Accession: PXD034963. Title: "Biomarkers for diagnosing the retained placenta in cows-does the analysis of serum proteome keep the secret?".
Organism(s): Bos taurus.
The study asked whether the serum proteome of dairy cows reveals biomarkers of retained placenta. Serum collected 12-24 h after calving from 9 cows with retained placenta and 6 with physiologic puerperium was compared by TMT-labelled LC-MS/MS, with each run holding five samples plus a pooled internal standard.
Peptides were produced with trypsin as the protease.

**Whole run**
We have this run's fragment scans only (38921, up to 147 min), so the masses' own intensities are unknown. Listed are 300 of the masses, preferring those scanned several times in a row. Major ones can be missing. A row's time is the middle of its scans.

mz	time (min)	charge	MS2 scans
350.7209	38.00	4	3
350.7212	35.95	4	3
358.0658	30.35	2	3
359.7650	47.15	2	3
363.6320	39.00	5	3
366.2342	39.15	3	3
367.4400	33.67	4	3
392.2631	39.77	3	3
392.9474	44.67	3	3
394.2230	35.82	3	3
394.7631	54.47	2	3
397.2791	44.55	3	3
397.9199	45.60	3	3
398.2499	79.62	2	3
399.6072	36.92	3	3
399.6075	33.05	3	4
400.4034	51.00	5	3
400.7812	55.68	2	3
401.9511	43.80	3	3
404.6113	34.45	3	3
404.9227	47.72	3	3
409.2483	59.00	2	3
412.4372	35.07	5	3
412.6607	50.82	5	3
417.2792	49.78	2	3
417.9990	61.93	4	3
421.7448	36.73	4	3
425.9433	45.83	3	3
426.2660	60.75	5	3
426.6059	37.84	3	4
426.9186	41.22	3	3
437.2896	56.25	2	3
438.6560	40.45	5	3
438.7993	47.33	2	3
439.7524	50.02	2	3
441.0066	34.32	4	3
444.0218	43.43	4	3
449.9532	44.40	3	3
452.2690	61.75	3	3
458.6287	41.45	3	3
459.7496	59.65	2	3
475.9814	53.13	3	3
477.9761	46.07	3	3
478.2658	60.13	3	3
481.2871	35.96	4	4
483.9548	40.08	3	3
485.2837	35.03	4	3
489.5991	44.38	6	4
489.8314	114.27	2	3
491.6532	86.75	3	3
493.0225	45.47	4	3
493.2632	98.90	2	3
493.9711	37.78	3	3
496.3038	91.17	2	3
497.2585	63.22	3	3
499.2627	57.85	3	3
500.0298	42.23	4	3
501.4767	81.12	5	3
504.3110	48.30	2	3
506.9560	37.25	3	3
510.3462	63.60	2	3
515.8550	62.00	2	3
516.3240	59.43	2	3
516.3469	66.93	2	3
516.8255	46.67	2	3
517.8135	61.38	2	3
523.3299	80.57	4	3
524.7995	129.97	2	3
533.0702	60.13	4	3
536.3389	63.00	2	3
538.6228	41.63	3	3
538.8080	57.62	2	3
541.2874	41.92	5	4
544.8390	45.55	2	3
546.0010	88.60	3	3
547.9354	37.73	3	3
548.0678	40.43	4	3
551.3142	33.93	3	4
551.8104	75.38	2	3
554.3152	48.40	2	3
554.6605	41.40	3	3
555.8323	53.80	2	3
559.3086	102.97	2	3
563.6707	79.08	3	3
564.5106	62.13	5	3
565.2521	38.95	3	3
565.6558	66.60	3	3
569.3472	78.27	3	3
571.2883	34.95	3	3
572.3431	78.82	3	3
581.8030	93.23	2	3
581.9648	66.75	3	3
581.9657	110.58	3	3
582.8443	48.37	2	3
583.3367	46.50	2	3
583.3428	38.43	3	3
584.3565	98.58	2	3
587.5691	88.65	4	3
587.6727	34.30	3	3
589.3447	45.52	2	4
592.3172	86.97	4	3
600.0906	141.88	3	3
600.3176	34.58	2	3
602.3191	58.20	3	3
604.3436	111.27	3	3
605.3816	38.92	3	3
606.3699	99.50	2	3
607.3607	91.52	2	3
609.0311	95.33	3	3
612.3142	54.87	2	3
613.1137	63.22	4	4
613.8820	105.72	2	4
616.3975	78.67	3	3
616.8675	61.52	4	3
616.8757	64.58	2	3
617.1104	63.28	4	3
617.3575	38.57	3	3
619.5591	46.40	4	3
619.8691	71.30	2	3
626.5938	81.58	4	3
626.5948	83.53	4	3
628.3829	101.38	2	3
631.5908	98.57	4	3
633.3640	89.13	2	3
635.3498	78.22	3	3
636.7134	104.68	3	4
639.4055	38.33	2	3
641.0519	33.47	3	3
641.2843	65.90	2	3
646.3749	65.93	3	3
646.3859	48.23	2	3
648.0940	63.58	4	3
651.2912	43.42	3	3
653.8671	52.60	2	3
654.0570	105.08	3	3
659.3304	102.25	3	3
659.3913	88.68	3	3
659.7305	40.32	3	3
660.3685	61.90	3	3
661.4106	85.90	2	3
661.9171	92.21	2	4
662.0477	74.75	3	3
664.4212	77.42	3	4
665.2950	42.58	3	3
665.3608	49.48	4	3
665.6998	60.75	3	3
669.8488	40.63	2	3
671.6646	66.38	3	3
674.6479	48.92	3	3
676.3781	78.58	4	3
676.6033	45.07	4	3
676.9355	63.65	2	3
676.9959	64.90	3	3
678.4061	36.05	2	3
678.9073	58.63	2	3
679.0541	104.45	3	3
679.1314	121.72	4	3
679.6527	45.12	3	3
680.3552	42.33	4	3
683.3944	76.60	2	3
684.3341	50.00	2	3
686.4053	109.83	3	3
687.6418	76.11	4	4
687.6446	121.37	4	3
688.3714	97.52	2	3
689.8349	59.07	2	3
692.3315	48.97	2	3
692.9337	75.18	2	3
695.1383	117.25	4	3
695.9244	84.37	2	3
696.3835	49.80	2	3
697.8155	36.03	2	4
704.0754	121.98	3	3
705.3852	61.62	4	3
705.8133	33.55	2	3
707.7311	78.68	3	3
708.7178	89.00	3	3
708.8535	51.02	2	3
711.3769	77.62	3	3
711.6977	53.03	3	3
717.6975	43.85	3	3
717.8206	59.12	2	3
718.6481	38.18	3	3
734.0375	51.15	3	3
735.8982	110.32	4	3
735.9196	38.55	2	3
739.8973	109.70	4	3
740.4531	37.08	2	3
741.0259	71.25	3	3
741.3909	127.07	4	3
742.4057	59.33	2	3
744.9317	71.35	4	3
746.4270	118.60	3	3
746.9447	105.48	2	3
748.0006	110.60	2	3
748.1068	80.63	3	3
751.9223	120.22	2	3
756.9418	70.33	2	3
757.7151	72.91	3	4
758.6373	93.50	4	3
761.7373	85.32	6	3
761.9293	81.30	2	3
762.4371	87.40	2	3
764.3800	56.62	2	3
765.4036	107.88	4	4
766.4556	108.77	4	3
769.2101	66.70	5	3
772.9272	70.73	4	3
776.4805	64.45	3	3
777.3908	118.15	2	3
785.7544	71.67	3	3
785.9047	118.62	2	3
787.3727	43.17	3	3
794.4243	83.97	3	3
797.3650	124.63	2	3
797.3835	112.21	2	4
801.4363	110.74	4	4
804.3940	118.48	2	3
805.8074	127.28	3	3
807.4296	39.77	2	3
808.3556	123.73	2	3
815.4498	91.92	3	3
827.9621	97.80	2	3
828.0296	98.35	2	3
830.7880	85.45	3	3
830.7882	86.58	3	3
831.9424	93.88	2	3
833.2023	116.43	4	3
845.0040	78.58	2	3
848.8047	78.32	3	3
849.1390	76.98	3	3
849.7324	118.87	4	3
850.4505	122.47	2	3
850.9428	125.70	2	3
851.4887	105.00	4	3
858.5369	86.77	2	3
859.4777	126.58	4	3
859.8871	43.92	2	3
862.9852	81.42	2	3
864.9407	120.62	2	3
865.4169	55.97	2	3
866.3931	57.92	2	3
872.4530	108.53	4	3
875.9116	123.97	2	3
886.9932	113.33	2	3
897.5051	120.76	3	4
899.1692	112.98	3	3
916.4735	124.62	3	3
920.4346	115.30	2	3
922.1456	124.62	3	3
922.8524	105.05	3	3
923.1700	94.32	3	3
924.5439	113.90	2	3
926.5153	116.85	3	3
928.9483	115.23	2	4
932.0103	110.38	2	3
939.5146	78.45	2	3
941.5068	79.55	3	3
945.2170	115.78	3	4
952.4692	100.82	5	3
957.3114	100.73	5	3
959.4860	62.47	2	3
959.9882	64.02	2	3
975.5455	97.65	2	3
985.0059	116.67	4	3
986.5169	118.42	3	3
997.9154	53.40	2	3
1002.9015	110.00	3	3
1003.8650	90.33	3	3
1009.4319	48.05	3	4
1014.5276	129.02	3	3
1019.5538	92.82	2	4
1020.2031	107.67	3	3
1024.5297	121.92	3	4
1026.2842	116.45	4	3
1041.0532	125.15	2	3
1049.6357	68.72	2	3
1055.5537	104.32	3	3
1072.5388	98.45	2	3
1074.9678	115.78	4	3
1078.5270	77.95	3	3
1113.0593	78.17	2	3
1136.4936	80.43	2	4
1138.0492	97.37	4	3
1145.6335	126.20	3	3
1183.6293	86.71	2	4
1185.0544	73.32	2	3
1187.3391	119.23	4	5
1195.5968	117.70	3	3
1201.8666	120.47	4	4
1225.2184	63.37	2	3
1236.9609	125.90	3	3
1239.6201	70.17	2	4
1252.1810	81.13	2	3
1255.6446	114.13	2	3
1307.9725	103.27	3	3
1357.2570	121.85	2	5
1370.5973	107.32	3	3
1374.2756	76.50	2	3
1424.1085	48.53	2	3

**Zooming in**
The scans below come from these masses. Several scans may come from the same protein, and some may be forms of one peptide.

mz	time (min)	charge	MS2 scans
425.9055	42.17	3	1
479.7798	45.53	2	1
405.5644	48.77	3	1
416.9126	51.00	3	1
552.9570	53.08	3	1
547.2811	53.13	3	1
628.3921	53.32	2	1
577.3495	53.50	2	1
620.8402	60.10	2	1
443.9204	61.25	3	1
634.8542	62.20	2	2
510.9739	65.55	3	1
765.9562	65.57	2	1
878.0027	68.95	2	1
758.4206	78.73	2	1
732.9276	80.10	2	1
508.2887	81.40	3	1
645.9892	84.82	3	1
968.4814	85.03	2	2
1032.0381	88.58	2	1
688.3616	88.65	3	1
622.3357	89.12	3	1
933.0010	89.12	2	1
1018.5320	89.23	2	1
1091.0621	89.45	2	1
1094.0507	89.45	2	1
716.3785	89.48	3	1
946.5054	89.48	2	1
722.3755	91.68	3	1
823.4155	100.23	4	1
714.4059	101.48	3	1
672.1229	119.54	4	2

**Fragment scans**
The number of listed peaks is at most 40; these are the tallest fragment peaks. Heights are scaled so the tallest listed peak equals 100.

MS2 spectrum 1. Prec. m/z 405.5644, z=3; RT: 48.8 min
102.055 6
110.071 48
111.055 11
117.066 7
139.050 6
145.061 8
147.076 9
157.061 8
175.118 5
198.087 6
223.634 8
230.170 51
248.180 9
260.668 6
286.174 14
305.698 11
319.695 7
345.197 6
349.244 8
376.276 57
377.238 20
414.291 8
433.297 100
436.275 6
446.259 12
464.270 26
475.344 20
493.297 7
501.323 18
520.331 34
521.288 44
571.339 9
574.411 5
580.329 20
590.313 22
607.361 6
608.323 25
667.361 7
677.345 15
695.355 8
Proposed sequence: [TMT6plex]-FSGSSSGK[TMT6plex] (99%)
What each peak is:
| m/z | ion |
|---|---|
| 376.276 | y1 |
| 433.297 | y2 |
| 520.331 | y3 |
| 260.668 | y3^2 |
| 607.361 | y4 |
| 377.238 | b1 |
| 464.270 | b2 |
| 521.288 | b3 |
| 608.323 | b4 |
| 695.355 | b5 |
| 446.259 | b2-H2O |
| 590.313 | b4-H2O |
| 677.345 | b5-H2O |
| 349.244 | a1 |
| 436.275 | a2 |
| 493.297 | a3 |
| 580.329 | a4 |
| 667.361 | a5 |
| 117.066 | int(SG-CO) |
| 145.061 | int(SG) |
| 230.170 | whole tag |

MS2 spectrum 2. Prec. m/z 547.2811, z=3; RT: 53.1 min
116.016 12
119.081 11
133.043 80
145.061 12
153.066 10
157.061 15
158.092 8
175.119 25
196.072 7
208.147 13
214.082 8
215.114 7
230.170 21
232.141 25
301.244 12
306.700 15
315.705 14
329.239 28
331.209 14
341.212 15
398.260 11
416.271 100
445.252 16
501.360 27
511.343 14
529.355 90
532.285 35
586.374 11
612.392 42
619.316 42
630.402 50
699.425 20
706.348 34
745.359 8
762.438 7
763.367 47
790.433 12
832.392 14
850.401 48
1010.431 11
Proposed sequence: [TMT6plex]-VSITC[Carbamidomethyl]SGSSSNVGR (99%)
What each peak is:
| m/z | ion |
|---|---|
| 175.119 | y1 |
| 232.141 | y2 |
| 331.209 | y3 |
| 445.252 | y4 |
| 532.285 | y5 |
| 619.316 | y6 |
| 706.348 | y7 |
| 763.367 | y8 |
| 850.401 | y9 |
| 1010.431 | y10 |
| 329.239 | b1 |
| 416.271 | b2 |
| 529.355 | b3 |
| 630.402 | b4 |
| 790.433 | b5 |
| 158.092 | y1-NH3 |
| 215.114 | y2-NH3 |
| 745.359 | y8-H2O |
| 832.392 | y9-H2O |
| 398.260 | b2-H2O |
| 511.343 | b3-H2O |
| 612.392 | b4-H2O |
| 301.244 | a1 |
| 501.360 | a3 |
| 762.438 | a5 |
| 145.061 | int(SG) |
| 133.043 | imm(C(cam)) |
| 230.170 | whole tag |

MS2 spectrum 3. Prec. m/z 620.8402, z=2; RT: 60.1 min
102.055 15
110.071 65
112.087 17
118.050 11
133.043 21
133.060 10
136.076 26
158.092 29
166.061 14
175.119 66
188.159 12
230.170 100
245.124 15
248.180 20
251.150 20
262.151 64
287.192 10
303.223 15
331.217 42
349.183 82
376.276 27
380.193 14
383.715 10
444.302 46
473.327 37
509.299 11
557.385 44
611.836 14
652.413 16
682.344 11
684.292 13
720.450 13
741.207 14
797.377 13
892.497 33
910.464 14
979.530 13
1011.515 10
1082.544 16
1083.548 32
Proposed sequence: [TMT6plex]-TIIYGDSSR (99%)
What each peak is:
| m/z | ion |
|---|---|
| 175.119 | y1 |
| 262.151 | y2 |
| 349.183 | y3 |
| 684.292 | y6 |
| 797.377 | y7 |
| 910.464 | y8 |
| 331.217 | b1 |
| 444.302 | b2 |
| 557.385 | b3 |
| 720.450 | b4 |
| 892.497 | b6 |
| 979.530 | b7 |
| 158.092 | y1-NH3 |
| 245.124 | y2-NH3 |
| 303.223 | a1 |
| 611.836 | parent-H2O^2 |
| 112.087 | imm(R-NH3) |
| 136.076 | imm(Y) |
| 230.170 | whole tag |

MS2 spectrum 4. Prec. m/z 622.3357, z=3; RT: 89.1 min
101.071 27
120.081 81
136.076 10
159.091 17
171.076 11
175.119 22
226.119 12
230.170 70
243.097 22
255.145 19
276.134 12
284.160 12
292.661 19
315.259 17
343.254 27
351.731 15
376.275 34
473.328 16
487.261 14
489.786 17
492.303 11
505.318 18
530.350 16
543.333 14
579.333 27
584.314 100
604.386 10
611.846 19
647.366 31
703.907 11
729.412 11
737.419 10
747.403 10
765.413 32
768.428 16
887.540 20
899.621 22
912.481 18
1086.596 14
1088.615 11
Proposed sequence: [TMT6plex]-YVSWFQQIPGSAPR (99%)
What each peak is:
| m/z | ion |
|---|---|
| 175.119 | y1 |
| 487.261 | y5 |
| 584.314 | y6 |
| 292.661 | y6^2 |
| 492.303 | b2 |
| 579.333 | b3 |
| 765.413 | b4 |
| 912.481 | b5 |
| 255.145 | y2-NH3 |
| 747.403 | b4-H2O |
| 737.419 | a4 |
| 276.134 | int(FQ) |
| 101.071 | imm(Q) |
| 120.081 | imm(F) |
| 136.076 | imm(Y) |
| 159.091 | imm(W) |
| 230.170 | whole tag |

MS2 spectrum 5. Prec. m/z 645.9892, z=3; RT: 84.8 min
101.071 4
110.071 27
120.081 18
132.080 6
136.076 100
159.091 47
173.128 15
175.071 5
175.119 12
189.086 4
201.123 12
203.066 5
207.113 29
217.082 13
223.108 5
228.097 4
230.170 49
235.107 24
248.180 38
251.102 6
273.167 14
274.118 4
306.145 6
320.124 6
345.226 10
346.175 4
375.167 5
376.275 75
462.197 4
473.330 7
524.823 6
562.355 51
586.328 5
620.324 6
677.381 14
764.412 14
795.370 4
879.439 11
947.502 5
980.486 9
Proposed sequence: YAASSYLSLTDSDWK[TMT6plex] (99%)
What each peak is:
| m/z | ion |
|---|---|
| 376.275 | y1 |
| 562.355 | y2 |
| 677.381 | y3 |
| 764.412 | y4 |
| 879.439 | y5 |
| 980.486 | y6 |
| 235.107 | b2 |
| 306.145 | b3 |
| 273.167 | y2-NH3^2 |
| 375.167 | b4-H2O |
| 462.197 | b5-H2O |
| 207.113 | a2 |
| 173.128 | int(LS-CO) |
| 175.071 | int(SS) |
| 189.086 | int(TD-CO) |
| 201.123 | int(LS) |
| 203.066 | int(DS) |
| 217.082 | int(TD) |
| 223.108 | int(SY-CO) |
| 251.102 | int(SY) |
| 136.076 | imm(Y) |
| 159.091 | imm(W) |
| 230.170 | whole tag |

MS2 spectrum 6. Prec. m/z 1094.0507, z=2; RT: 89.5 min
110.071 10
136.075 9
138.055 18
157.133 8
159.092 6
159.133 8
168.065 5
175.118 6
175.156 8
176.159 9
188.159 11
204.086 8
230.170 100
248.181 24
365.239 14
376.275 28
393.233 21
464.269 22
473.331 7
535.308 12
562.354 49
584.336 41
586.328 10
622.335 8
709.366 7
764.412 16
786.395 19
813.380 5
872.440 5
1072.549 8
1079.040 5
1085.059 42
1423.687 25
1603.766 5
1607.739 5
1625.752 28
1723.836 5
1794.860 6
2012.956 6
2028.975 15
Relative to scan 5, the neutral mass is about 251.14 Da heavier. Shared peaks include that scan's y1, y2 and y4.
Proposed sequence: [TMT6plex]-YAASSYLSLTDSDWK[TMT6plex] with a sodium ion in place of a proton (+21.982 Da); the site is not settled (90%)
What each peak is:
| m/z | ion |
|---|---|
| 376.275 | y1 |
| 562.354 | y2 |
| 764.412 | y4 |
| 1723.836 | y13 |
| 1794.860 | y14 |
| 393.233 | b1 |
| 464.269 | b2 |
| 535.308 | b3 |
| 622.335 | b4 |
| 709.366 | b5 |
| 872.440 | b6 |
| 1072.549 | b8 |
| 1423.687 | b11 |
| 1625.752 | b13 |
| 1607.739 | b13-H2O |
| 365.239 | a1 |
| 1085.059 | parent-H2O^2 |
| 136.075 | imm(Y) |
| 159.092 | imm(W) |
| 230.170 | whole tag |

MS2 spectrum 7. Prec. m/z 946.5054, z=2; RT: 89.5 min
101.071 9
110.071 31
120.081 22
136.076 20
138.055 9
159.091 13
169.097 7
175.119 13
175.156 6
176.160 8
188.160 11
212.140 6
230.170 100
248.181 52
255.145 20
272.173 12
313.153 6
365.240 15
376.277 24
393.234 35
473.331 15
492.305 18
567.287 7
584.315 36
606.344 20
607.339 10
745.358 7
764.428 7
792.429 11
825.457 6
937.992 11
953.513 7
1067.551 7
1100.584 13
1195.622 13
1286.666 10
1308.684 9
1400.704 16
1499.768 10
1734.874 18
Proposed sequence: [TMT6plex]-YVNWFQQIPGSAPR (99%)
What each peak is:
| m/z | ion |
|---|---|
| 175.119 | y1 |
| 272.173 | y2 |
| 584.315 | y6 |
| 825.457 | y8 |
| 953.513 | y9 |
| 1100.584 | y10 |
| 1286.666 | y11 |
| 1400.704 | y12 |
| 1499.768 | y13 |
| 393.234 | b1 |
| 492.305 | b2 |
| 606.344 | b3 |
| 792.429 | b4 |
| 1067.551 | b6 |
| 1195.622 | b7 |
| 1308.684 | b8 |
| 255.145 | y2-NH3 |
| 567.287 | y6-NH3 |
| 365.240 | a1 |
| 764.428 | a4 |
| 937.992 | parent-NH3^2 |
| 169.097 | int(AP) |
| 313.153 | int(PGSA) |
| 101.071 | imm(Q) |
| 120.081 | imm(F) |
| 136.076 | imm(Y) |
| 159.091 | imm(W) |
| 230.170 | whole tag |

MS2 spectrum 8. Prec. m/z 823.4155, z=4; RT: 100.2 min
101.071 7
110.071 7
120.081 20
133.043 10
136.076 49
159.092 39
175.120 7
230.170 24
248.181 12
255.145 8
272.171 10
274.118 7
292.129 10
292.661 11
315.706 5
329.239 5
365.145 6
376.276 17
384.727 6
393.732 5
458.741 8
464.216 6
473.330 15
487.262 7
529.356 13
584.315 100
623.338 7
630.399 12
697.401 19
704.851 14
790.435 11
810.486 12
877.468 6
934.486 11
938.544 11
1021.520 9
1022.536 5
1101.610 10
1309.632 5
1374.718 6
Proposed sequence: [TMT6plex]-VSITC[Carbamidomethyl]SGSSSNIGTYTVGWYQQVPGSGLR (90%)
What each peak is:
| m/z | ion |
|---|---|
| 175.120 | y1 |
| 329.239 | b1 |
| 529.356 | b3 |
| 630.399 | b4 |
| 790.435 | b5 |
| 877.468 | b6 |
| 934.486 | b7 |
| 1021.520 | b8 |
| 1309.632 | b11 |
| 101.071 | imm(Q) |
| 133.043 | imm(C(cam)) |
| 136.076 | imm(Y) |
| 159.092 | imm(W) |
| 230.170 | whole tag |

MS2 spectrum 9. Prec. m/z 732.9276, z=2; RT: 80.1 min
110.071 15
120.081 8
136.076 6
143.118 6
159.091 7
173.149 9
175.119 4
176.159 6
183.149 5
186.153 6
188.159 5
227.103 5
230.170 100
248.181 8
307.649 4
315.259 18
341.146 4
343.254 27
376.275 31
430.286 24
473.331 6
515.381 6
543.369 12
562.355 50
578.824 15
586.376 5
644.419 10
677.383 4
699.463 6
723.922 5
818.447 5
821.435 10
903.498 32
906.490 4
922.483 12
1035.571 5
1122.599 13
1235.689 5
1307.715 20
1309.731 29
Proposed sequence: [TMT6plex]-LSLTGSDWK[TMT6plex] (99%)
What each peak is:
| m/z | ion |
|---|---|
| 376.275 | y1 |
| 562.355 | y2 |
| 677.383 | y3 |
| 821.435 | y5 |
| 922.483 | y6 |
| 1035.571 | y7 |
| 1122.599 | y8 |
| 343.254 | b1 |
| 430.286 | b2 |
| 543.369 | b3 |
| 644.419 | b4 |
| 903.498 | b7 |
| 315.259 | a1 |
| 723.922 | parent-H2O^2 |
| 159.091 | imm(W) |
| 230.170 | whole tag |

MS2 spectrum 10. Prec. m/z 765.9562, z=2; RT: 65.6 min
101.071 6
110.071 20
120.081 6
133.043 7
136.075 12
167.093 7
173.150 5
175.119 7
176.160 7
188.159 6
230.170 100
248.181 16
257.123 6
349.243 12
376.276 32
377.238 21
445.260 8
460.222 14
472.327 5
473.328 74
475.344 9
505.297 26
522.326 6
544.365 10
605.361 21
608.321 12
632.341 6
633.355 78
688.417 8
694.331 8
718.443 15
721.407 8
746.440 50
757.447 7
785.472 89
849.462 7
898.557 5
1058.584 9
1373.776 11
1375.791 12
Proposed sequence: [TMT6plex]-FQQIPGSAPK[TMT6plex] (99%)
What each peak is:
| m/z | ion |
|---|---|
| 376.276 | y1 |
| 473.328 | y2 |
| 544.365 | y3 |
| 688.417 | y5 |
| 785.472 | y6 |
| 898.557 | y7 |
| 377.238 | b1 |
| 505.297 | b2 |
| 633.355 | b3 |
| 746.440 | b4 |
| 1058.584 | b8 |
| 349.243 | a1 |
| 605.361 | a3 |
| 718.443 | a4 |
| 757.447 | parent-NH3^2 |
| 257.123 | int(QQ) |
| 101.071 | imm(Q) |
| 120.081 | imm(F) |
| 230.170 | whole tag |

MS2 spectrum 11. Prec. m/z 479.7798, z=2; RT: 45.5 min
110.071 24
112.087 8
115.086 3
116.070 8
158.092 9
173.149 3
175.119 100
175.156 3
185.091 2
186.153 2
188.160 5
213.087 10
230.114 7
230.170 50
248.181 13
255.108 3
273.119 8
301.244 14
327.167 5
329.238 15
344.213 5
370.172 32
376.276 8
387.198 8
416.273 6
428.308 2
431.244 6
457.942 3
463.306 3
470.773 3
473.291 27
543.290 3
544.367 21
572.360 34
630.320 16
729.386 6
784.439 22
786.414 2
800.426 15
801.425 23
Proposed sequence: [TMT6plex]-VSGVPDR (98%)
What each peak is:
| m/z | ion |
|---|---|
| 175.119 | y1 |
| 387.198 | y3 |
| 543.290 | y5 |
| 630.320 | y6 |
| 329.238 | b1 |
| 416.273 | b2 |
| 473.291 | b3 |
| 572.360 | b4 |
| 784.439 | b6 |
| 158.092 | y1-NH3 |
| 273.119 | y2-NH3 |
| 370.172 | y3-NH3 |
| 301.244 | a1 |
| 544.367 | a4 |
| 470.773 | parent-H2O^2 |
| 185.091 | int(PD-CO) |
| 213.087 | int(PD) |
| 112.087 | imm(R-NH3) |
| 230.170 | whole tag |

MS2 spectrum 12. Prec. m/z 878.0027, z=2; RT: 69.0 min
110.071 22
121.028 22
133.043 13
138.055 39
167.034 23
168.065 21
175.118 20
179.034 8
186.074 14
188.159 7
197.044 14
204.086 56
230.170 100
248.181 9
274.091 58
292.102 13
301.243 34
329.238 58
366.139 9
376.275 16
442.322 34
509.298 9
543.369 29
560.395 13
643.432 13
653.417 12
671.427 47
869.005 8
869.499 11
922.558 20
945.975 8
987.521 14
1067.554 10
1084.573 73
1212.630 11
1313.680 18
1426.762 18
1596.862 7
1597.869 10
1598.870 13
Proposed sequence: [TMT6plex]-VLTQPPSVSGSLGQR (90%)
What each peak is:
| m/z | ion |
|---|---|
| 175.118 | y1 |
| 987.521 | y10 |
| 1084.573 | y11 |
| 1212.630 | y12 |
| 1313.680 | y13 |
| 1426.762 | y14 |
| 329.238 | b1 |
| 442.322 | b2 |
| 543.369 | b3 |
| 671.427 | b4 |
| 1067.554 | y11-NH3 |
| 653.417 | b4-H2O |
| 301.243 | a1 |
| 643.432 | a4 |
| 230.170 | whole tag |

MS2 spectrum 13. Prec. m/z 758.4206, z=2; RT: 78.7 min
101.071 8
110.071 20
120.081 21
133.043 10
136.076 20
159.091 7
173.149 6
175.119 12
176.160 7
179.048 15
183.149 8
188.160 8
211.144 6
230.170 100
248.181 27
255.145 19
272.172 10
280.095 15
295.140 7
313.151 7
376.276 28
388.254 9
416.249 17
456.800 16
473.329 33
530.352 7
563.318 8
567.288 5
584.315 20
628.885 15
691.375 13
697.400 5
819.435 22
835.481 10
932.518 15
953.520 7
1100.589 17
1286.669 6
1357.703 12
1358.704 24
Relative to scan 4, the neutral mass is about 349.16 Da lighter. Shared peaks include that scan's y1 and y6. Moved by the same mass: scan 4's b4 to 416.249 (b1 here), b5 to 563.318 (b2 here).
Proposed sequence: [TMT6plex]-WFQQIPGSAPR (99%)
What each peak is:
| m/z | ion |
|---|---|
| 175.119 | y1 |
| 272.172 | y2 |
| 584.315 | y6 |
| 697.400 | y7 |
| 953.520 | y9 |
| 1100.589 | y10 |
| 416.249 | b1 |
| 563.318 | b2 |
| 691.375 | b3 |
| 819.435 | b4 |
| 932.518 | b5 |
| 255.145 | y2-NH3 |
| 567.288 | y6-NH3 |
| 388.254 | a1 |
| 313.151 | int(PGSA) |
| 101.071 | imm(Q) |
| 120.081 | imm(F) |
| 159.091 | imm(W) |
| 230.170 | whole tag |

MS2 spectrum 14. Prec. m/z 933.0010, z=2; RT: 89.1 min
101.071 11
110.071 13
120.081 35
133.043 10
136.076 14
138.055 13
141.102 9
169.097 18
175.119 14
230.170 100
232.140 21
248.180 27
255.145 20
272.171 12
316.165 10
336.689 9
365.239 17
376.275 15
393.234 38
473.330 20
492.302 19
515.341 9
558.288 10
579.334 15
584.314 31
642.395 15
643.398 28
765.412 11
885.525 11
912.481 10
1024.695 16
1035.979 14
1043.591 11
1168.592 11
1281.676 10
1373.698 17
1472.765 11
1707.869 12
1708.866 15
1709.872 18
The same neutral mass as scan 4, in a different charge state and at about the same time. Shared peaks include scan 4's b2, b3, b4, b5, y1 and y6.
Proposed sequence: [TMT6plex]-YVSWFQQIPGSAPR (99%)
What each peak is:
| m/z | ion |
|---|---|
| 175.119 | y1 |
| 272.171 | y2 |
| 584.314 | y6 |
| 1373.698 | y12 |
| 1472.765 | y13 |
| 393.234 | b1 |
| 492.302 | b2 |
| 579.334 | b3 |
| 765.412 | b4 |
| 912.481 | b5 |
| 1168.592 | b7 |
| 1281.676 | b8 |
| 255.145 | y2-NH3 |
| 365.239 | a1 |
| 101.071 | imm(Q) |
| 120.081 | imm(F) |
| 136.076 | imm(Y) |
| 230.170 | whole tag |

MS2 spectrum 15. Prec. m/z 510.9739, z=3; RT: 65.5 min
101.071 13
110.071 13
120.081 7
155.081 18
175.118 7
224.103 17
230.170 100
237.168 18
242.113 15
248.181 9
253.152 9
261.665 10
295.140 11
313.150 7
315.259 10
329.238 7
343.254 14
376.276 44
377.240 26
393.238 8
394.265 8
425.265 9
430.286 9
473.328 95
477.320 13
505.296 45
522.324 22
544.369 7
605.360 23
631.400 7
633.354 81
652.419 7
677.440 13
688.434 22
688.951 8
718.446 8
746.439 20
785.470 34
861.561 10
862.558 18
Same neutral mass as scan 10, at another charge and at about the same time. The peaks in common include scan 10's b1, b2, b3, b4, y1, y2, y3 and y6.
Proposed sequence: [TMT6plex]-FQQIPGSAPK[TMT6plex] (99%)
What each peak is:
| m/z | ion |
|---|---|
| 376.276 | y1 |
| 473.328 | y2 |
| 237.168 | y2^2 |
| 544.369 | y3 |
| 631.400 | y4 |
| 785.470 | y6 |
| 393.238 | y6^2 |
| 377.240 | b1 |
| 505.296 | b2 |
| 633.354 | b3 |
| 746.439 | b4 |
| 605.360 | a3 |
| 718.446 | a4 |
| 155.081 | int(PG) |
| 224.103 | int(PGS-H2O) |
| 242.113 | int(PGS) |
| 313.150 | int(PGSA) |
| 101.071 | imm(Q) |
| 120.081 | imm(F) |
| 230.170 | whole tag |

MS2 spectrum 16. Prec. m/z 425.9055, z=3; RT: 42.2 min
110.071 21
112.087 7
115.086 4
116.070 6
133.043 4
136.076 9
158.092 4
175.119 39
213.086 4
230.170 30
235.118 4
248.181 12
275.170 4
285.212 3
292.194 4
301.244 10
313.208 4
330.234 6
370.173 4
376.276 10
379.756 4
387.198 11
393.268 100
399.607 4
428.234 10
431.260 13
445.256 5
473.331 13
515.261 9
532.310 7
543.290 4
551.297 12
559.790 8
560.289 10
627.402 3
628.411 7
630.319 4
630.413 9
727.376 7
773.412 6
Proposed sequence: [TMT6plex]-YRPSGVPDR (99%)
What each peak is:
| m/z | ion |
|---|---|
| 175.119 | y1 |
| 387.198 | y3 |
| 543.290 | y5 |
| 630.319 | y6 |
| 727.376 | y7 |
| 275.170 | b2^2 |
| 445.256 | b6^2 |
| 551.297 | b8^2 |
| 158.092 | y1-NH3 |
| 370.173 | y3-NH3 |
| 532.310 | b2-NH3 |
| 773.412 | b5-NH3 |
| 112.087 | imm(R-NH3) |
| 136.076 | imm(Y) |
| 230.170 | whole tag |

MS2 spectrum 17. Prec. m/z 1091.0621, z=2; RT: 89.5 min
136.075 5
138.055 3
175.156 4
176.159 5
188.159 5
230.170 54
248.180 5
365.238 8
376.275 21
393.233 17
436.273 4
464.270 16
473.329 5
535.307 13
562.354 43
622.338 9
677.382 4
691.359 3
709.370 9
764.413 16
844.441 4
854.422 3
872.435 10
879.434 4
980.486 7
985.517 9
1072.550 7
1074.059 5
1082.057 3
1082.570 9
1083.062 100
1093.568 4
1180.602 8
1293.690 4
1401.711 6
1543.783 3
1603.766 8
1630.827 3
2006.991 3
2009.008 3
Proposed sequence: no reliable match

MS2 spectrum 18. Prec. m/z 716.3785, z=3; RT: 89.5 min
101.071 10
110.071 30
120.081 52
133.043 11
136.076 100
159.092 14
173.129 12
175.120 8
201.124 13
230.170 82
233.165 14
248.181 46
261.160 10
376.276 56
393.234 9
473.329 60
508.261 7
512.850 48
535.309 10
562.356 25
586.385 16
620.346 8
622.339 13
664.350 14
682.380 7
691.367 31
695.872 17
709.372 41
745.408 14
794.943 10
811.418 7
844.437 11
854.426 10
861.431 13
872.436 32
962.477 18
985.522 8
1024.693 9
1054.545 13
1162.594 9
Proposed sequence: [TMT6plex]-YAASSYLSLTD[Dehydrated]SDWK[TMT6plex] (35%); or [TMT6plex]-YAASSYLSLTDSD[Dehydrated]WK[TMT6plex] (35%); or [TMT6plex]-YAASSYLSLTDS[Dehydrated]DWK[TMT6plex] (20%)
Positional isomers that this scan does not fully resolve.
What each peak is (first sequence):
| m/z | ion |
|---|---|
| 376.276 | y1 |
| 562.356 | y2 |
| 861.431 | y5 |
| 962.477 | y6 |
| 1162.594 | y8 |
| 393.234 | b1 |
| 535.309 | b3 |
| 622.339 | b4 |
| 709.372 | b5 |
| 872.436 | b6 |
| 985.522 | b7 |
| 691.367 | b5-H2O |
| 854.426 | b6-H2O |
| 1054.545 | b8-H2O |
| 844.437 | a6 |
| 173.129 | int(LS-CO) |
| 201.124 | int(LS) |
| 136.076 | imm(Y) |
| 159.092 | imm(W) |
| 230.170 | whole tag |

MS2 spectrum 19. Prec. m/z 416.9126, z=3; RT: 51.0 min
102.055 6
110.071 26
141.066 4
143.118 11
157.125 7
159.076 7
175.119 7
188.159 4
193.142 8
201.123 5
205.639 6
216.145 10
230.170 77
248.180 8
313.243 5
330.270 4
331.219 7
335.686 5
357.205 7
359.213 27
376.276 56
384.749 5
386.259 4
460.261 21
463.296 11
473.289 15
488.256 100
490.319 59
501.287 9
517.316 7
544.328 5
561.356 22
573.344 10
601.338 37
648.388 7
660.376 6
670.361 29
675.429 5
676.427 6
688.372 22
Proposed sequence: [TMT6plex]-EELSANK[TMT6plex] (99%)
What each peak is:
| m/z | ion |
|---|---|
| 376.276 | y1 |
| 490.319 | y2 |
| 561.356 | y3 |
| 648.388 | y4 |
| 359.213 | b1 |
| 488.256 | b2 |
| 601.338 | b3 |
| 688.372 | b4 |
| 473.289 | y2-NH3 |
| 544.328 | y3-NH3 |
| 670.361 | b4-H2O |
| 331.219 | a1 |
| 460.261 | a2 |
| 573.344 | a3 |
| 660.376 | a4 |
| 141.066 | int(SA-H2O) |
| 159.076 | int(SA) |
| 201.123 | int(LS) |
| 102.055 | imm(E) |
| 230.170 | whole tag |

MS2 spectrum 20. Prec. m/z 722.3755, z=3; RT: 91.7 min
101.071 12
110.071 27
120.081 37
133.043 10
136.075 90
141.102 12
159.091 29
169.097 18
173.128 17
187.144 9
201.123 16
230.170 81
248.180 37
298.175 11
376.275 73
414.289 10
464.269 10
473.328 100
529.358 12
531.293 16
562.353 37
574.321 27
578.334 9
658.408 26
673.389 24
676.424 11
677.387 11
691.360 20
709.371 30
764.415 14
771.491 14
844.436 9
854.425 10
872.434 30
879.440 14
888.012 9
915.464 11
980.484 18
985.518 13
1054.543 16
Compared with scan 5, this peptide measures about 229.16 Da heavier. Recurring here: that scan's y1, y2, y3, y4, y5 and y6. Shifted by that mass: that scan's b2 to 464.269.
Proposed sequence: [TMT6plex]-YAASSYLSLTDSDWK[TMT6plex] (99%)
What each peak is:
| m/z | ion |
|---|---|
| 376.275 | y1 |
| 562.353 | y2 |
| 677.387 | y3 |
| 764.415 | y4 |
| 879.440 | y5 |
| 980.484 | y6 |
| 464.269 | b2 |
| 709.371 | b5 |
| 872.434 | b6 |
| 985.518 | b7 |
| 691.360 | b5-H2O |
| 854.425 | b6-H2O |
| 1054.543 | b8-H2O |
| 844.436 | a6 |
| 173.128 | int(LS-CO) |
| 201.123 | int(LS) |
| 136.075 | imm(Y) |
| 159.091 | imm(W) |
| 230.170 | whole tag |

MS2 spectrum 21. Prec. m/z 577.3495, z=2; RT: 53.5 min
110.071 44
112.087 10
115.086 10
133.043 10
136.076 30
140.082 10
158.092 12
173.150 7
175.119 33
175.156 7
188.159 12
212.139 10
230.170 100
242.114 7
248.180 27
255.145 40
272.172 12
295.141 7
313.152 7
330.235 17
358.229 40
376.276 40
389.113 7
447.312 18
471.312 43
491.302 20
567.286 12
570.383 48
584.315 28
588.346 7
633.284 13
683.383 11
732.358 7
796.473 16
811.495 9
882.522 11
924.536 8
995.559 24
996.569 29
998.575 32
Proposed sequence: [TMT6plex]-QVIPGSAPR (80%); or [TMT6plex]-QIVPGSAPR (20%)
These differ by one swap of neighbours.
What each peak is (first sequence):
| m/z | ion |
|---|---|
| 175.119 | y1 |
| 272.172 | y2 |
| 584.315 | y6 |
| 796.473 | y8 |
| 358.229 | b1 |
| 570.383 | b3 |
| 811.495 | b6 |
| 882.522 | b7 |
| 158.092 | y1-NH3 |
| 255.145 | y2-NH3 |
| 567.286 | y6-NH3 |
| 330.235 | a1 |
| 242.114 | int(PGS) |
| 313.152 | int(PGSA) |
| 112.087 | imm(R-NH3) |
| 230.170 | whole tag |

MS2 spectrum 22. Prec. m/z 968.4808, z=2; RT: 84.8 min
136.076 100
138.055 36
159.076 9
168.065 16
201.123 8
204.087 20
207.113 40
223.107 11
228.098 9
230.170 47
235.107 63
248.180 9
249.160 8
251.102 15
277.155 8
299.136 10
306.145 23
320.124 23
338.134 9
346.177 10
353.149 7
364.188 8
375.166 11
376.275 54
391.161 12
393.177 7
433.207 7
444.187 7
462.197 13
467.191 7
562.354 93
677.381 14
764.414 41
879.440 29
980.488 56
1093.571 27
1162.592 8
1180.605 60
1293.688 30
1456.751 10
The same neutral mass as scan 5, at another charge and at about the same time. Recurring here: that scan's b2, b3, y1, y2, y3, y4, y5 and y6.
Proposed sequence: YAASSYLSLTDSDWK[TMT6plex] (99%)
What each peak is:
| m/z | ion |
|---|---|
| 376.275 | y1 |
| 562.354 | y2 |
| 677.381 | y3 |
| 764.414 | y4 |
| 879.440 | y5 |
| 980.488 | y6 |
| 1093.571 | y7 |
| 1180.605 | y8 |
| 1293.688 | y9 |
| 1456.751 | y10 |
| 235.107 | b2 |
| 306.145 | b3 |
| 393.177 | b4 |
| 1162.592 | y8-H2O |
| 375.166 | b4-H2O |
| 462.197 | b5-H2O |
| 207.113 | a2 |
| 159.076 | int(AS) |
| 201.123 | int(LS) |
| 223.107 | int(SY-CO) |
| 249.160 | int(YL-CO) |
| 251.102 | int(SY) |
| 277.155 | int(YL) |
| 320.124 | int(SSY-H2O) |
| 338.134 | int(SSY) |
| 346.177 | int(SYL-H2O) |
| 364.188 | int(SYL) |
| 136.076 | imm(Y) |
| 230.170 | whole tag |

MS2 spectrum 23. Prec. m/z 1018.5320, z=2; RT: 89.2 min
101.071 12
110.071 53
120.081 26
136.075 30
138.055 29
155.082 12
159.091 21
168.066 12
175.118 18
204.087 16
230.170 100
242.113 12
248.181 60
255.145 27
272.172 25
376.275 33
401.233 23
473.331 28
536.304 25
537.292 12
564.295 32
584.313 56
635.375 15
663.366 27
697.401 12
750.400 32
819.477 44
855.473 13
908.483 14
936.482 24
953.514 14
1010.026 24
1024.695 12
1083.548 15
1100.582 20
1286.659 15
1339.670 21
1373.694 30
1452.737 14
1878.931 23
Compared with scan 14, this peptide measures about 171.06 Da heavier. The peaks in common include that scan's y1, y2, y6 and y12. Shifted by that mass: scan 14's b1 to 564.295 (b3 here), b2 to 663.366 (b4 here), b3 to 750.400 (b5 here), b4 to 936.482 (b6 here), b5 to 1083.548 (b7 here).
Proposed sequence: [TMT6plex]-GNYVSWFQQIPGSAPR (99%)
What each peak is:
| m/z | ion |
|---|---|
| 175.118 | y1 |
| 272.172 | y2 |
| 584.313 | y6 |
| 697.401 | y7 |
| 953.514 | y9 |
| 1100.582 | y10 |
| 1286.659 | y11 |
| 1373.694 | y12 |
| 401.233 | b2 |
| 564.295 | b3 |
| 663.366 | b4 |
| 750.400 | b5 |
| 936.482 | b6 |
| 1083.548 | b7 |
| 1339.670 | b9 |
| 1452.737 | b10 |
| 255.145 | y2-NH3 |
| 536.304 | a3 |
| 908.483 | a6 |
| 1010.026 | parent-NH3^2 |
| 155.082 | int(PG) |
| 242.113 | int(PGS) |
| 101.071 | imm(Q) |
| 120.081 | imm(F) |
| 136.075 | imm(Y) |
| 159.091 | imm(W) |
| 230.170 | whole tag |

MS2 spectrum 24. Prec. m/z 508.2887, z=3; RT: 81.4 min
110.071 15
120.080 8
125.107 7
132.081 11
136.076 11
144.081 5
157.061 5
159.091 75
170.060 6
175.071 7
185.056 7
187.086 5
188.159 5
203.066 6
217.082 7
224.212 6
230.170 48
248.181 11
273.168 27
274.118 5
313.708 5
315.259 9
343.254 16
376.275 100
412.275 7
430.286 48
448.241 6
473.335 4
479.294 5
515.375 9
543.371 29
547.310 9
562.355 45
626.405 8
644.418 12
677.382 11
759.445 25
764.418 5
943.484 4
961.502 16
Relative to scan 5, the neutral mass is about 413.10 Da lighter. Recurring here: scan 5's y1, y2, y3 and y4.
Proposed sequence: [TMT6plex]-LSLTDSDWK[TMT6plex] (99%)
What each peak is:
| m/z | ion |
|---|---|
| 376.275 | y1 |
| 562.355 | y2 |
| 677.382 | y3 |
| 764.418 | y4 |
| 343.254 | b1 |
| 430.286 | b2 |
| 543.371 | b3 |
| 644.418 | b4 |
| 759.445 | b5 |
| 961.502 | b7 |
| 273.168 | y2-NH3^2 |
| 412.275 | b2-H2O |
| 626.405 | b4-H2O |
| 943.484 | b7-H2O |
| 315.259 | a1 |
| 515.375 | a3 |
| 175.071 | int(DS-CO) |
| 185.056 | int(DS-H2O) |
| 203.066 | int(DS) |
| 217.082 | int(TD) |
| 159.091 | imm(W) |
| 230.170 | whole tag |

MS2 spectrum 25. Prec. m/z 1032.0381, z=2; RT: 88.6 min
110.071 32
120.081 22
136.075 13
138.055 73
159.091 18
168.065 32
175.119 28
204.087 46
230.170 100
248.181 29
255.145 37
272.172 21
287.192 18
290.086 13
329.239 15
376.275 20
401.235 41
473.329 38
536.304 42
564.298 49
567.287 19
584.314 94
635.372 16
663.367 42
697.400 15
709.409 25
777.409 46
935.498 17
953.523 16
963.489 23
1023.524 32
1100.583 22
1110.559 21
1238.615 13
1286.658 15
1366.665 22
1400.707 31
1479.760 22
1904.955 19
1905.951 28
Relative to scan 7, this peptide measures about 171.07 Da heavier. Recurring here: scan 7's y1, y2, y6, y9, y10, y11 and y12. Shifted by that mass: that scan's b1 to 564.298 (b3 here), b2 to 663.367 (b4 here), b3 to 777.409 (b5 here), b4 to 963.489 (b6 here), b6 to 1238.615 (b8 here).
Proposed sequence: [TMT6plex]-GNYVNWFQQIPGSAPR (99%)
What each peak is:
| m/z | ion |
|---|---|
| 175.119 | y1 |
| 272.172 | y2 |
| 584.314 | y6 |
| 697.400 | y7 |
| 953.523 | y9 |
| 1100.583 | y10 |
| 1286.658 | y11 |
| 1400.707 | y12 |
| 287.192 | b1 |
| 401.235 | b2 |
| 564.298 | b3 |
| 663.367 | b4 |
| 777.409 | b5 |
| 963.489 | b6 |
| 1110.559 | b7 |
| 1238.615 | b8 |
| 1366.665 | b9 |
| 1479.760 | b10 |
| 255.145 | y2-NH3 |
| 567.287 | y6-NH3 |
| 935.498 | y9-H2O |
| 536.304 | a3 |
| 635.372 | a4 |
| 1023.524 | parent-NH3^2 |
| 120.081 | imm(F) |
| 136.075 | imm(Y) |
| 159.091 | imm(W) |
| 230.170 | whole tag |

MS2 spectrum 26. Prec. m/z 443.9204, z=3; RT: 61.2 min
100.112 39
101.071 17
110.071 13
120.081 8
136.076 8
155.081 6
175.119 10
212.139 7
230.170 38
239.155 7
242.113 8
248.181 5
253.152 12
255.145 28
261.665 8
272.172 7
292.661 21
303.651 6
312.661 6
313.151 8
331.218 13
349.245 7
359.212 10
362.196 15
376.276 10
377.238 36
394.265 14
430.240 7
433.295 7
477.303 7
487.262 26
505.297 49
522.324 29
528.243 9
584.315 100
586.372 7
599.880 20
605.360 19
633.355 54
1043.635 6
Compared with scan 13, this peptide measures about 186.09 Da lighter. The peaks in common include scan 13's y1, y2 and y6. Moved by the same mass: that scan's b2 to 377.238 (b1 here), b3 to 505.297 (b2 here), b4 to 633.355 (b3 here).
Proposed sequence: [TMT6plex]-FQQIPGSAPR (99%)
What each peak is:
| m/z | ion |
|---|---|
| 175.119 | y1 |
| 272.172 | y2 |
| 430.240 | y4 |
| 487.262 | y5 |
| 584.315 | y6 |
| 292.661 | y6^2 |
| 377.238 | b1 |
| 505.297 | b2 |
| 633.355 | b3 |
| 255.145 | y2-NH3 |
| 349.245 | a1 |
| 477.303 | a2 |
| 605.360 | a3 |
| 155.081 | int(PG) |
| 242.113 | int(PGS) |
| 313.151 | int(PGSA) |
| 101.071 | imm(Q) |
| 120.081 | imm(F) |
| 230.170 | whole tag |

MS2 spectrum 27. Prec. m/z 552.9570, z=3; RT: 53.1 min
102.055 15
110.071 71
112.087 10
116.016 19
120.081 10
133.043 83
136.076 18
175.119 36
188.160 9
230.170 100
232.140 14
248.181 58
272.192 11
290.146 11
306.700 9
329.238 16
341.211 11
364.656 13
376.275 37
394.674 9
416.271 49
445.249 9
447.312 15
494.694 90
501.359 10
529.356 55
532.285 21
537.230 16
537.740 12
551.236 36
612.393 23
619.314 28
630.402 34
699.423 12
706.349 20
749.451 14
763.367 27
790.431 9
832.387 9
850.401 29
Proposed sequence: [TMT6plex]-ISITC[Carbamidomethyl]SGSSSNVGR as its M+3 isotope (99%)
What each peak is:
| m/z | ion |
|---|---|
| 175.119 | y1 |
| 232.140 | y2 |
| 445.249 | y4 |
| 532.285 | y5 |
| 619.314 | y6 |
| 706.349 | y7 |
| 763.367 | y8 |
| 850.401 | y9 |
| 832.387 | y9-H2O |
| 112.087 | imm(R-NH3) |
| 133.043 | imm(C(cam)) |
| 230.170 | whole tag |

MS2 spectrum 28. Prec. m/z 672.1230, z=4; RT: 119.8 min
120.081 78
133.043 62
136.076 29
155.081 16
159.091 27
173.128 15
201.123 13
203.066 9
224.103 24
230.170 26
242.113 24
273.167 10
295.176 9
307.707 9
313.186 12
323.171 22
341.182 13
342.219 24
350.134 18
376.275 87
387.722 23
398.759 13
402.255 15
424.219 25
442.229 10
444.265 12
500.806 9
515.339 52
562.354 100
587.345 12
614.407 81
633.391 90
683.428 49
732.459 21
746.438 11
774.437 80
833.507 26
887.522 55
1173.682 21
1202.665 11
Proposed sequence: [TMT6plex]-ATLVC[Carbamidomethyl]LISDFYPGSVTVAWK[TMT6plex] (99%)
What each peak is:
| m/z | ion |
|---|---|
| 376.275 | y1 |
| 562.354 | y2 |
| 633.391 | y3 |
| 732.459 | y4 |
| 833.507 | y5 |
| 1173.682 | y9 |
| 587.345 | y9^2 |
| 402.255 | b2 |
| 515.339 | b3 |
| 614.407 | b4 |
| 774.437 | b5 |
| 887.522 | b6 |
| 1202.665 | b9 |
| 273.167 | y2-NH3^2 |
| 746.438 | a5 |
| 155.081 | int(PG) |
| 173.128 | int(IS-CO) |
| 201.123 | int(IS) |
| 203.066 | int(SD) |
| 224.103 | int(PGS-H2O) |
| 242.113 | int(PGS) |
| 341.182 | int(PGSV) |
| 350.134 | int(SDF) |
| 442.229 | int(PGSVT) |
| 120.081 | imm(F) |
| 133.043 | imm(C(cam)) |
| 136.076 | imm(Y) |
| 159.091 | imm(W) |
| 230.170 | whole tag |

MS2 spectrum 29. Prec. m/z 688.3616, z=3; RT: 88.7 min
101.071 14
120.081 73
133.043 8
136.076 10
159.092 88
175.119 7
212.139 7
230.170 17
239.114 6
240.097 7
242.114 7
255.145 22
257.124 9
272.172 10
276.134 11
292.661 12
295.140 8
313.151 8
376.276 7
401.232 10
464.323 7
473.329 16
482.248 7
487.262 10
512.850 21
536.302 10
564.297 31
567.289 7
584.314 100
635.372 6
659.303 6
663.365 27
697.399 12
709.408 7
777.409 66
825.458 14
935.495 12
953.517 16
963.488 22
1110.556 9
Same neutral mass as scan 25, at another charge and at about the same time. The peaks in common include scan 25's b5, b6, b7, y1, y2, y6, y7 and y9.
Proposed sequence: [TMT6plex]-GNYVNWFQQIPGSAPR (99%)
What each peak is:
| m/z | ion |
|---|---|
| 175.119 | y1 |
| 272.172 | y2 |
| 487.262 | y5 |
| 584.314 | y6 |
| 292.661 | y6^2 |
| 697.399 | y7 |
| 825.458 | y8 |
| 953.517 | y9 |
| 401.232 | b2 |
| 564.297 | b3 |
| 663.365 | b4 |
| 777.409 | b5 |
| 963.488 | b6 |
| 1110.556 | b7 |
| 255.145 | y2-NH3 |
| 567.289 | y6-NH3 |
| 536.302 | a3 |
| 635.372 | a4 |
| 935.495 | a6 |
| 242.114 | int(PGS) |
| 257.124 | int(QQ) |
| 276.134 | int(FQ) |
| 313.151 | int(PGSA) |
| 101.071 | imm(Q) |
| 120.081 | imm(F) |
| 136.076 | imm(Y) |
| 159.092 | imm(W) |
| 230.170 | whole tag |

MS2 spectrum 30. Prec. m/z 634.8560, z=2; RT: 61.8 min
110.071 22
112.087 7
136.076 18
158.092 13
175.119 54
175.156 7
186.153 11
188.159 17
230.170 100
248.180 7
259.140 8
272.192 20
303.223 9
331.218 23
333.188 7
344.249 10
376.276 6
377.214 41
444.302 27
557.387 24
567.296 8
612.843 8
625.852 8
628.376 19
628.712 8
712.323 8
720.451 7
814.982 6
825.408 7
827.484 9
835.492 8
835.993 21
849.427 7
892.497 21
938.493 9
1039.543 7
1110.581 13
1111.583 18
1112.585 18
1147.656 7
Proposed sequence: [TMT6plex]-TLIYGDTTR (99%)
What each peak is:
| m/z | ion |
|---|---|
| 175.119 | y1 |
| 377.214 | y3 |
| 712.323 | y6 |
| 825.408 | y7 |
| 938.493 | y8 |
| 331.218 | b1 |
| 444.302 | b2 |
| 557.387 | b3 |
| 720.451 | b4 |
| 892.497 | b6 |
| 158.092 | y1-NH3 |
| 259.140 | y2-NH3 |
| 303.223 | a1 |
| 625.852 | parent-H2O^2 |
| 112.087 | imm(R-NH3) |
| 136.076 | imm(Y) |
| 230.170 | whole tag |

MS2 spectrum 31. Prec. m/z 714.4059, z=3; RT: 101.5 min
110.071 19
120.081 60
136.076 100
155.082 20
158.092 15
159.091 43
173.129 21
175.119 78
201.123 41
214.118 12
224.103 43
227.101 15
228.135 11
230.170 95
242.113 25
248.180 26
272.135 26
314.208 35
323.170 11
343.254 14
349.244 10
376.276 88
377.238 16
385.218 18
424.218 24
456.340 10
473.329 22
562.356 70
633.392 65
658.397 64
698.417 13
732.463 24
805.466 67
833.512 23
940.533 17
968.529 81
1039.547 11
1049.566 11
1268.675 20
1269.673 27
Relative to scan 28, this peptide measures about 544.27 Da lighter. Shared peaks include scan 28's y1, y2, y3, y4 and y5. Moved by the same mass: scan 28's b6 to 343.254 (b1 here), b9 to 658.397 (b4 here).
Proposed sequence: [TMT6plex]-LISDFYPGSVTVAWK[TMT6plex] (99%)
What each peak is:
| m/z | ion |
|---|---|
| 376.276 | y1 |
| 562.356 | y2 |
| 633.392 | y3 |
| 732.463 | y4 |
| 833.512 | y5 |
| 343.254 | b1 |
| 456.340 | b2 |
| 658.397 | b4 |
| 805.466 | b5 |
| 968.529 | b6 |
| 940.533 | a6 |
| 155.082 | int(PG) |
| 173.129 | int(IS-CO) |
| 201.123 | int(IS) |
| 224.103 | int(PGS-H2O) |
| 242.113 | int(PGS) |
| 120.081 | imm(F) |
| 136.076 | imm(Y) |
| 159.091 | imm(W) |
| 230.170 | whole tag |

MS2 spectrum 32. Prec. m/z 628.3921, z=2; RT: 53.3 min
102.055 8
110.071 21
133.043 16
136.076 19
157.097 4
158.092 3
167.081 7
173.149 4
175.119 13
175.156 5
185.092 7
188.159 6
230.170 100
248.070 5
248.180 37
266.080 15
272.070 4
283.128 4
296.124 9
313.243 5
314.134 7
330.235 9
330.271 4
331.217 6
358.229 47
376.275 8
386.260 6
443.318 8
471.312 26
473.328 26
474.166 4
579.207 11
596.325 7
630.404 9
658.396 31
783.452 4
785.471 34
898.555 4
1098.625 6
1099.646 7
Relative to scan 10, this peptide measures about 275.13 Da lighter. Shared peaks include that scan's y1, y2, y6 and y7. Moved by the same mass: that scan's b3 to 358.229 (b1 here), b4 to 471.312 (b2 here), b8 to 783.452 (b6 here).
Proposed sequence: [TMT6plex]-QIPGSAPK[TMT6plex] (95%)
What each peak is:
| m/z | ion |
|---|---|
| 376.275 | y1 |
| 473.328 | y2 |
| 785.471 | y6 |
| 898.555 | y7 |
| 358.229 | b1 |
| 471.312 | b2 |
| 783.452 | b6 |
| 330.235 | a1 |
| 443.318 | a2 |
| 230.170 | whole tag |

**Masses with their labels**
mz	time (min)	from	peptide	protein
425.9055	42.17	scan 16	[TMT6plex]-YRPSGVPDR	a variant or close relative of IGL@
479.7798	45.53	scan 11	[TMT6plex]-VSGVPDR	a variant or close relative of IGL@
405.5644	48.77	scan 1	[TMT6plex]-FSGSSSGK[TMT6plex]	a variant or close relative of IGL@
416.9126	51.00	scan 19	[TMT6plex]-EELSANK[TMT6plex]	a variant or close relative of IGL@
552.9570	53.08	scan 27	[TMT6plex]-ISITC[Carbamidomethyl]SGSSSNVGR as its M+3 isotope	a variant or close relative of IGL@
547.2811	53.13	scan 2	[TMT6plex]-VSITC[Carbamidomethyl]SGSSSNVGR	a variant or close relative of IGL@
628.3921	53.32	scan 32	[TMT6plex]-QIPGSAPK[TMT6plex]	a variant or close relative of IGL@
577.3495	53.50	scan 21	[TMT6plex]-QVIPGSAPR (uncertain)	a variant or close relative of IGL@, if the peptide is right
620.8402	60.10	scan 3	[TMT6plex]-TIIYGDSSR	a variant or close relative of IGL@
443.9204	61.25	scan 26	[TMT6plex]-FQQIPGSAPR	a variant or close relative of IGL@
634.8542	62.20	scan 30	[TMT6plex]-TLIYGDTTR	a variant or close relative of IGL@
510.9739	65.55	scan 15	[TMT6plex]-FQQIPGSAPK[TMT6plex]	a variant or close relative of IGL@
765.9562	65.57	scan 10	[TMT6plex]-FQQIPGSAPK[TMT6plex]	a variant or close relative of IGL@
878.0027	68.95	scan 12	[TMT6plex]-VLTQPPSVSGSLGQR	a variant or close relative of IGL@
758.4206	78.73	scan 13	[TMT6plex]-WFQQIPGSAPR	a variant or close relative of IGL@
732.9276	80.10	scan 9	[TMT6plex]-LSLTGSDWK[TMT6plex]	a variant or close relative of IGL@
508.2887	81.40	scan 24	[TMT6plex]-LSLTDSDWK[TMT6plex]	a variant or close relative of IGL@
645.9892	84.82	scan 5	YAASSYLSLTDSDWK[TMT6plex]	a variant or close relative of IGL@
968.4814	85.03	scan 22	YAASSYLSLTDSDWK[TMT6plex]	a variant or close relative of IGL@
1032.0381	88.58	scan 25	[TMT6plex]-GNYVNWFQQIPGSAPR	a variant or close relative of IGL@
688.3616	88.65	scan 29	[TMT6plex]-GNYVNWFQQIPGSAPR	a variant or close relative of IGL@
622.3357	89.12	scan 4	[TMT6plex]-YVSWFQQIPGSAPR	a variant or close relative of IGL@
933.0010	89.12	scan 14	[TMT6plex]-YVSWFQQIPGSAPR	a variant or close relative of IGL@
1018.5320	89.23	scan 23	[TMT6plex]-GNYVSWFQQIPGSAPR	a variant or close relative of IGL@
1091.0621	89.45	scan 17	unlabelled	-
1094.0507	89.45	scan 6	[TMT6plex]-YAASSYLSLTDSDWK[TMT6plex] and a sodium ion in place of a proton (+21.982 Da), position not fixed by the fragments	a variant or close relative of IGL@
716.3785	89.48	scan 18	[TMT6plex]-YAASSYLSLTD[Dehydrated]SDWK[TMT6plex] (site uncertain)	a variant or close relative of IGL@
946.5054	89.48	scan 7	[TMT6plex]-YVNWFQQIPGSAPR	a variant or close relative of IGL@
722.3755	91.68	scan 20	[TMT6plex]-YAASSYLSLTDSDWK[TMT6plex]	a variant or close relative of IGL@
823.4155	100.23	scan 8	[TMT6plex]-VSITC[Carbamidomethyl]SGSSSNIGTYTVGWYQQVPGSGLR	a variant or close relative of IGL@
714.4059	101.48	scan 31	[TMT6plex]-LISDFYPGSVTVAWK[TMT6plex]	a variant or close relative of IGL@
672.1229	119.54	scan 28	[TMT6plex]-ATLVC[Carbamidomethyl]LISDFYPGSVTVAWK[TMT6plex]	a variant or close relative of IGL@

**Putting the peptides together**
- Scans 1, 2, 3, 4, 5, 6, 7, 8, 9, 10, 11, 12, 13, 14, 15, 16, 18, 19, 20, 22, 23, 24, 25, 26, 27, 28, 29, 30, 31 and 32: 23 peptides of IGL@ protein (IGL@, Q3T101) or of its close relatives. Scan 21 may belong here too.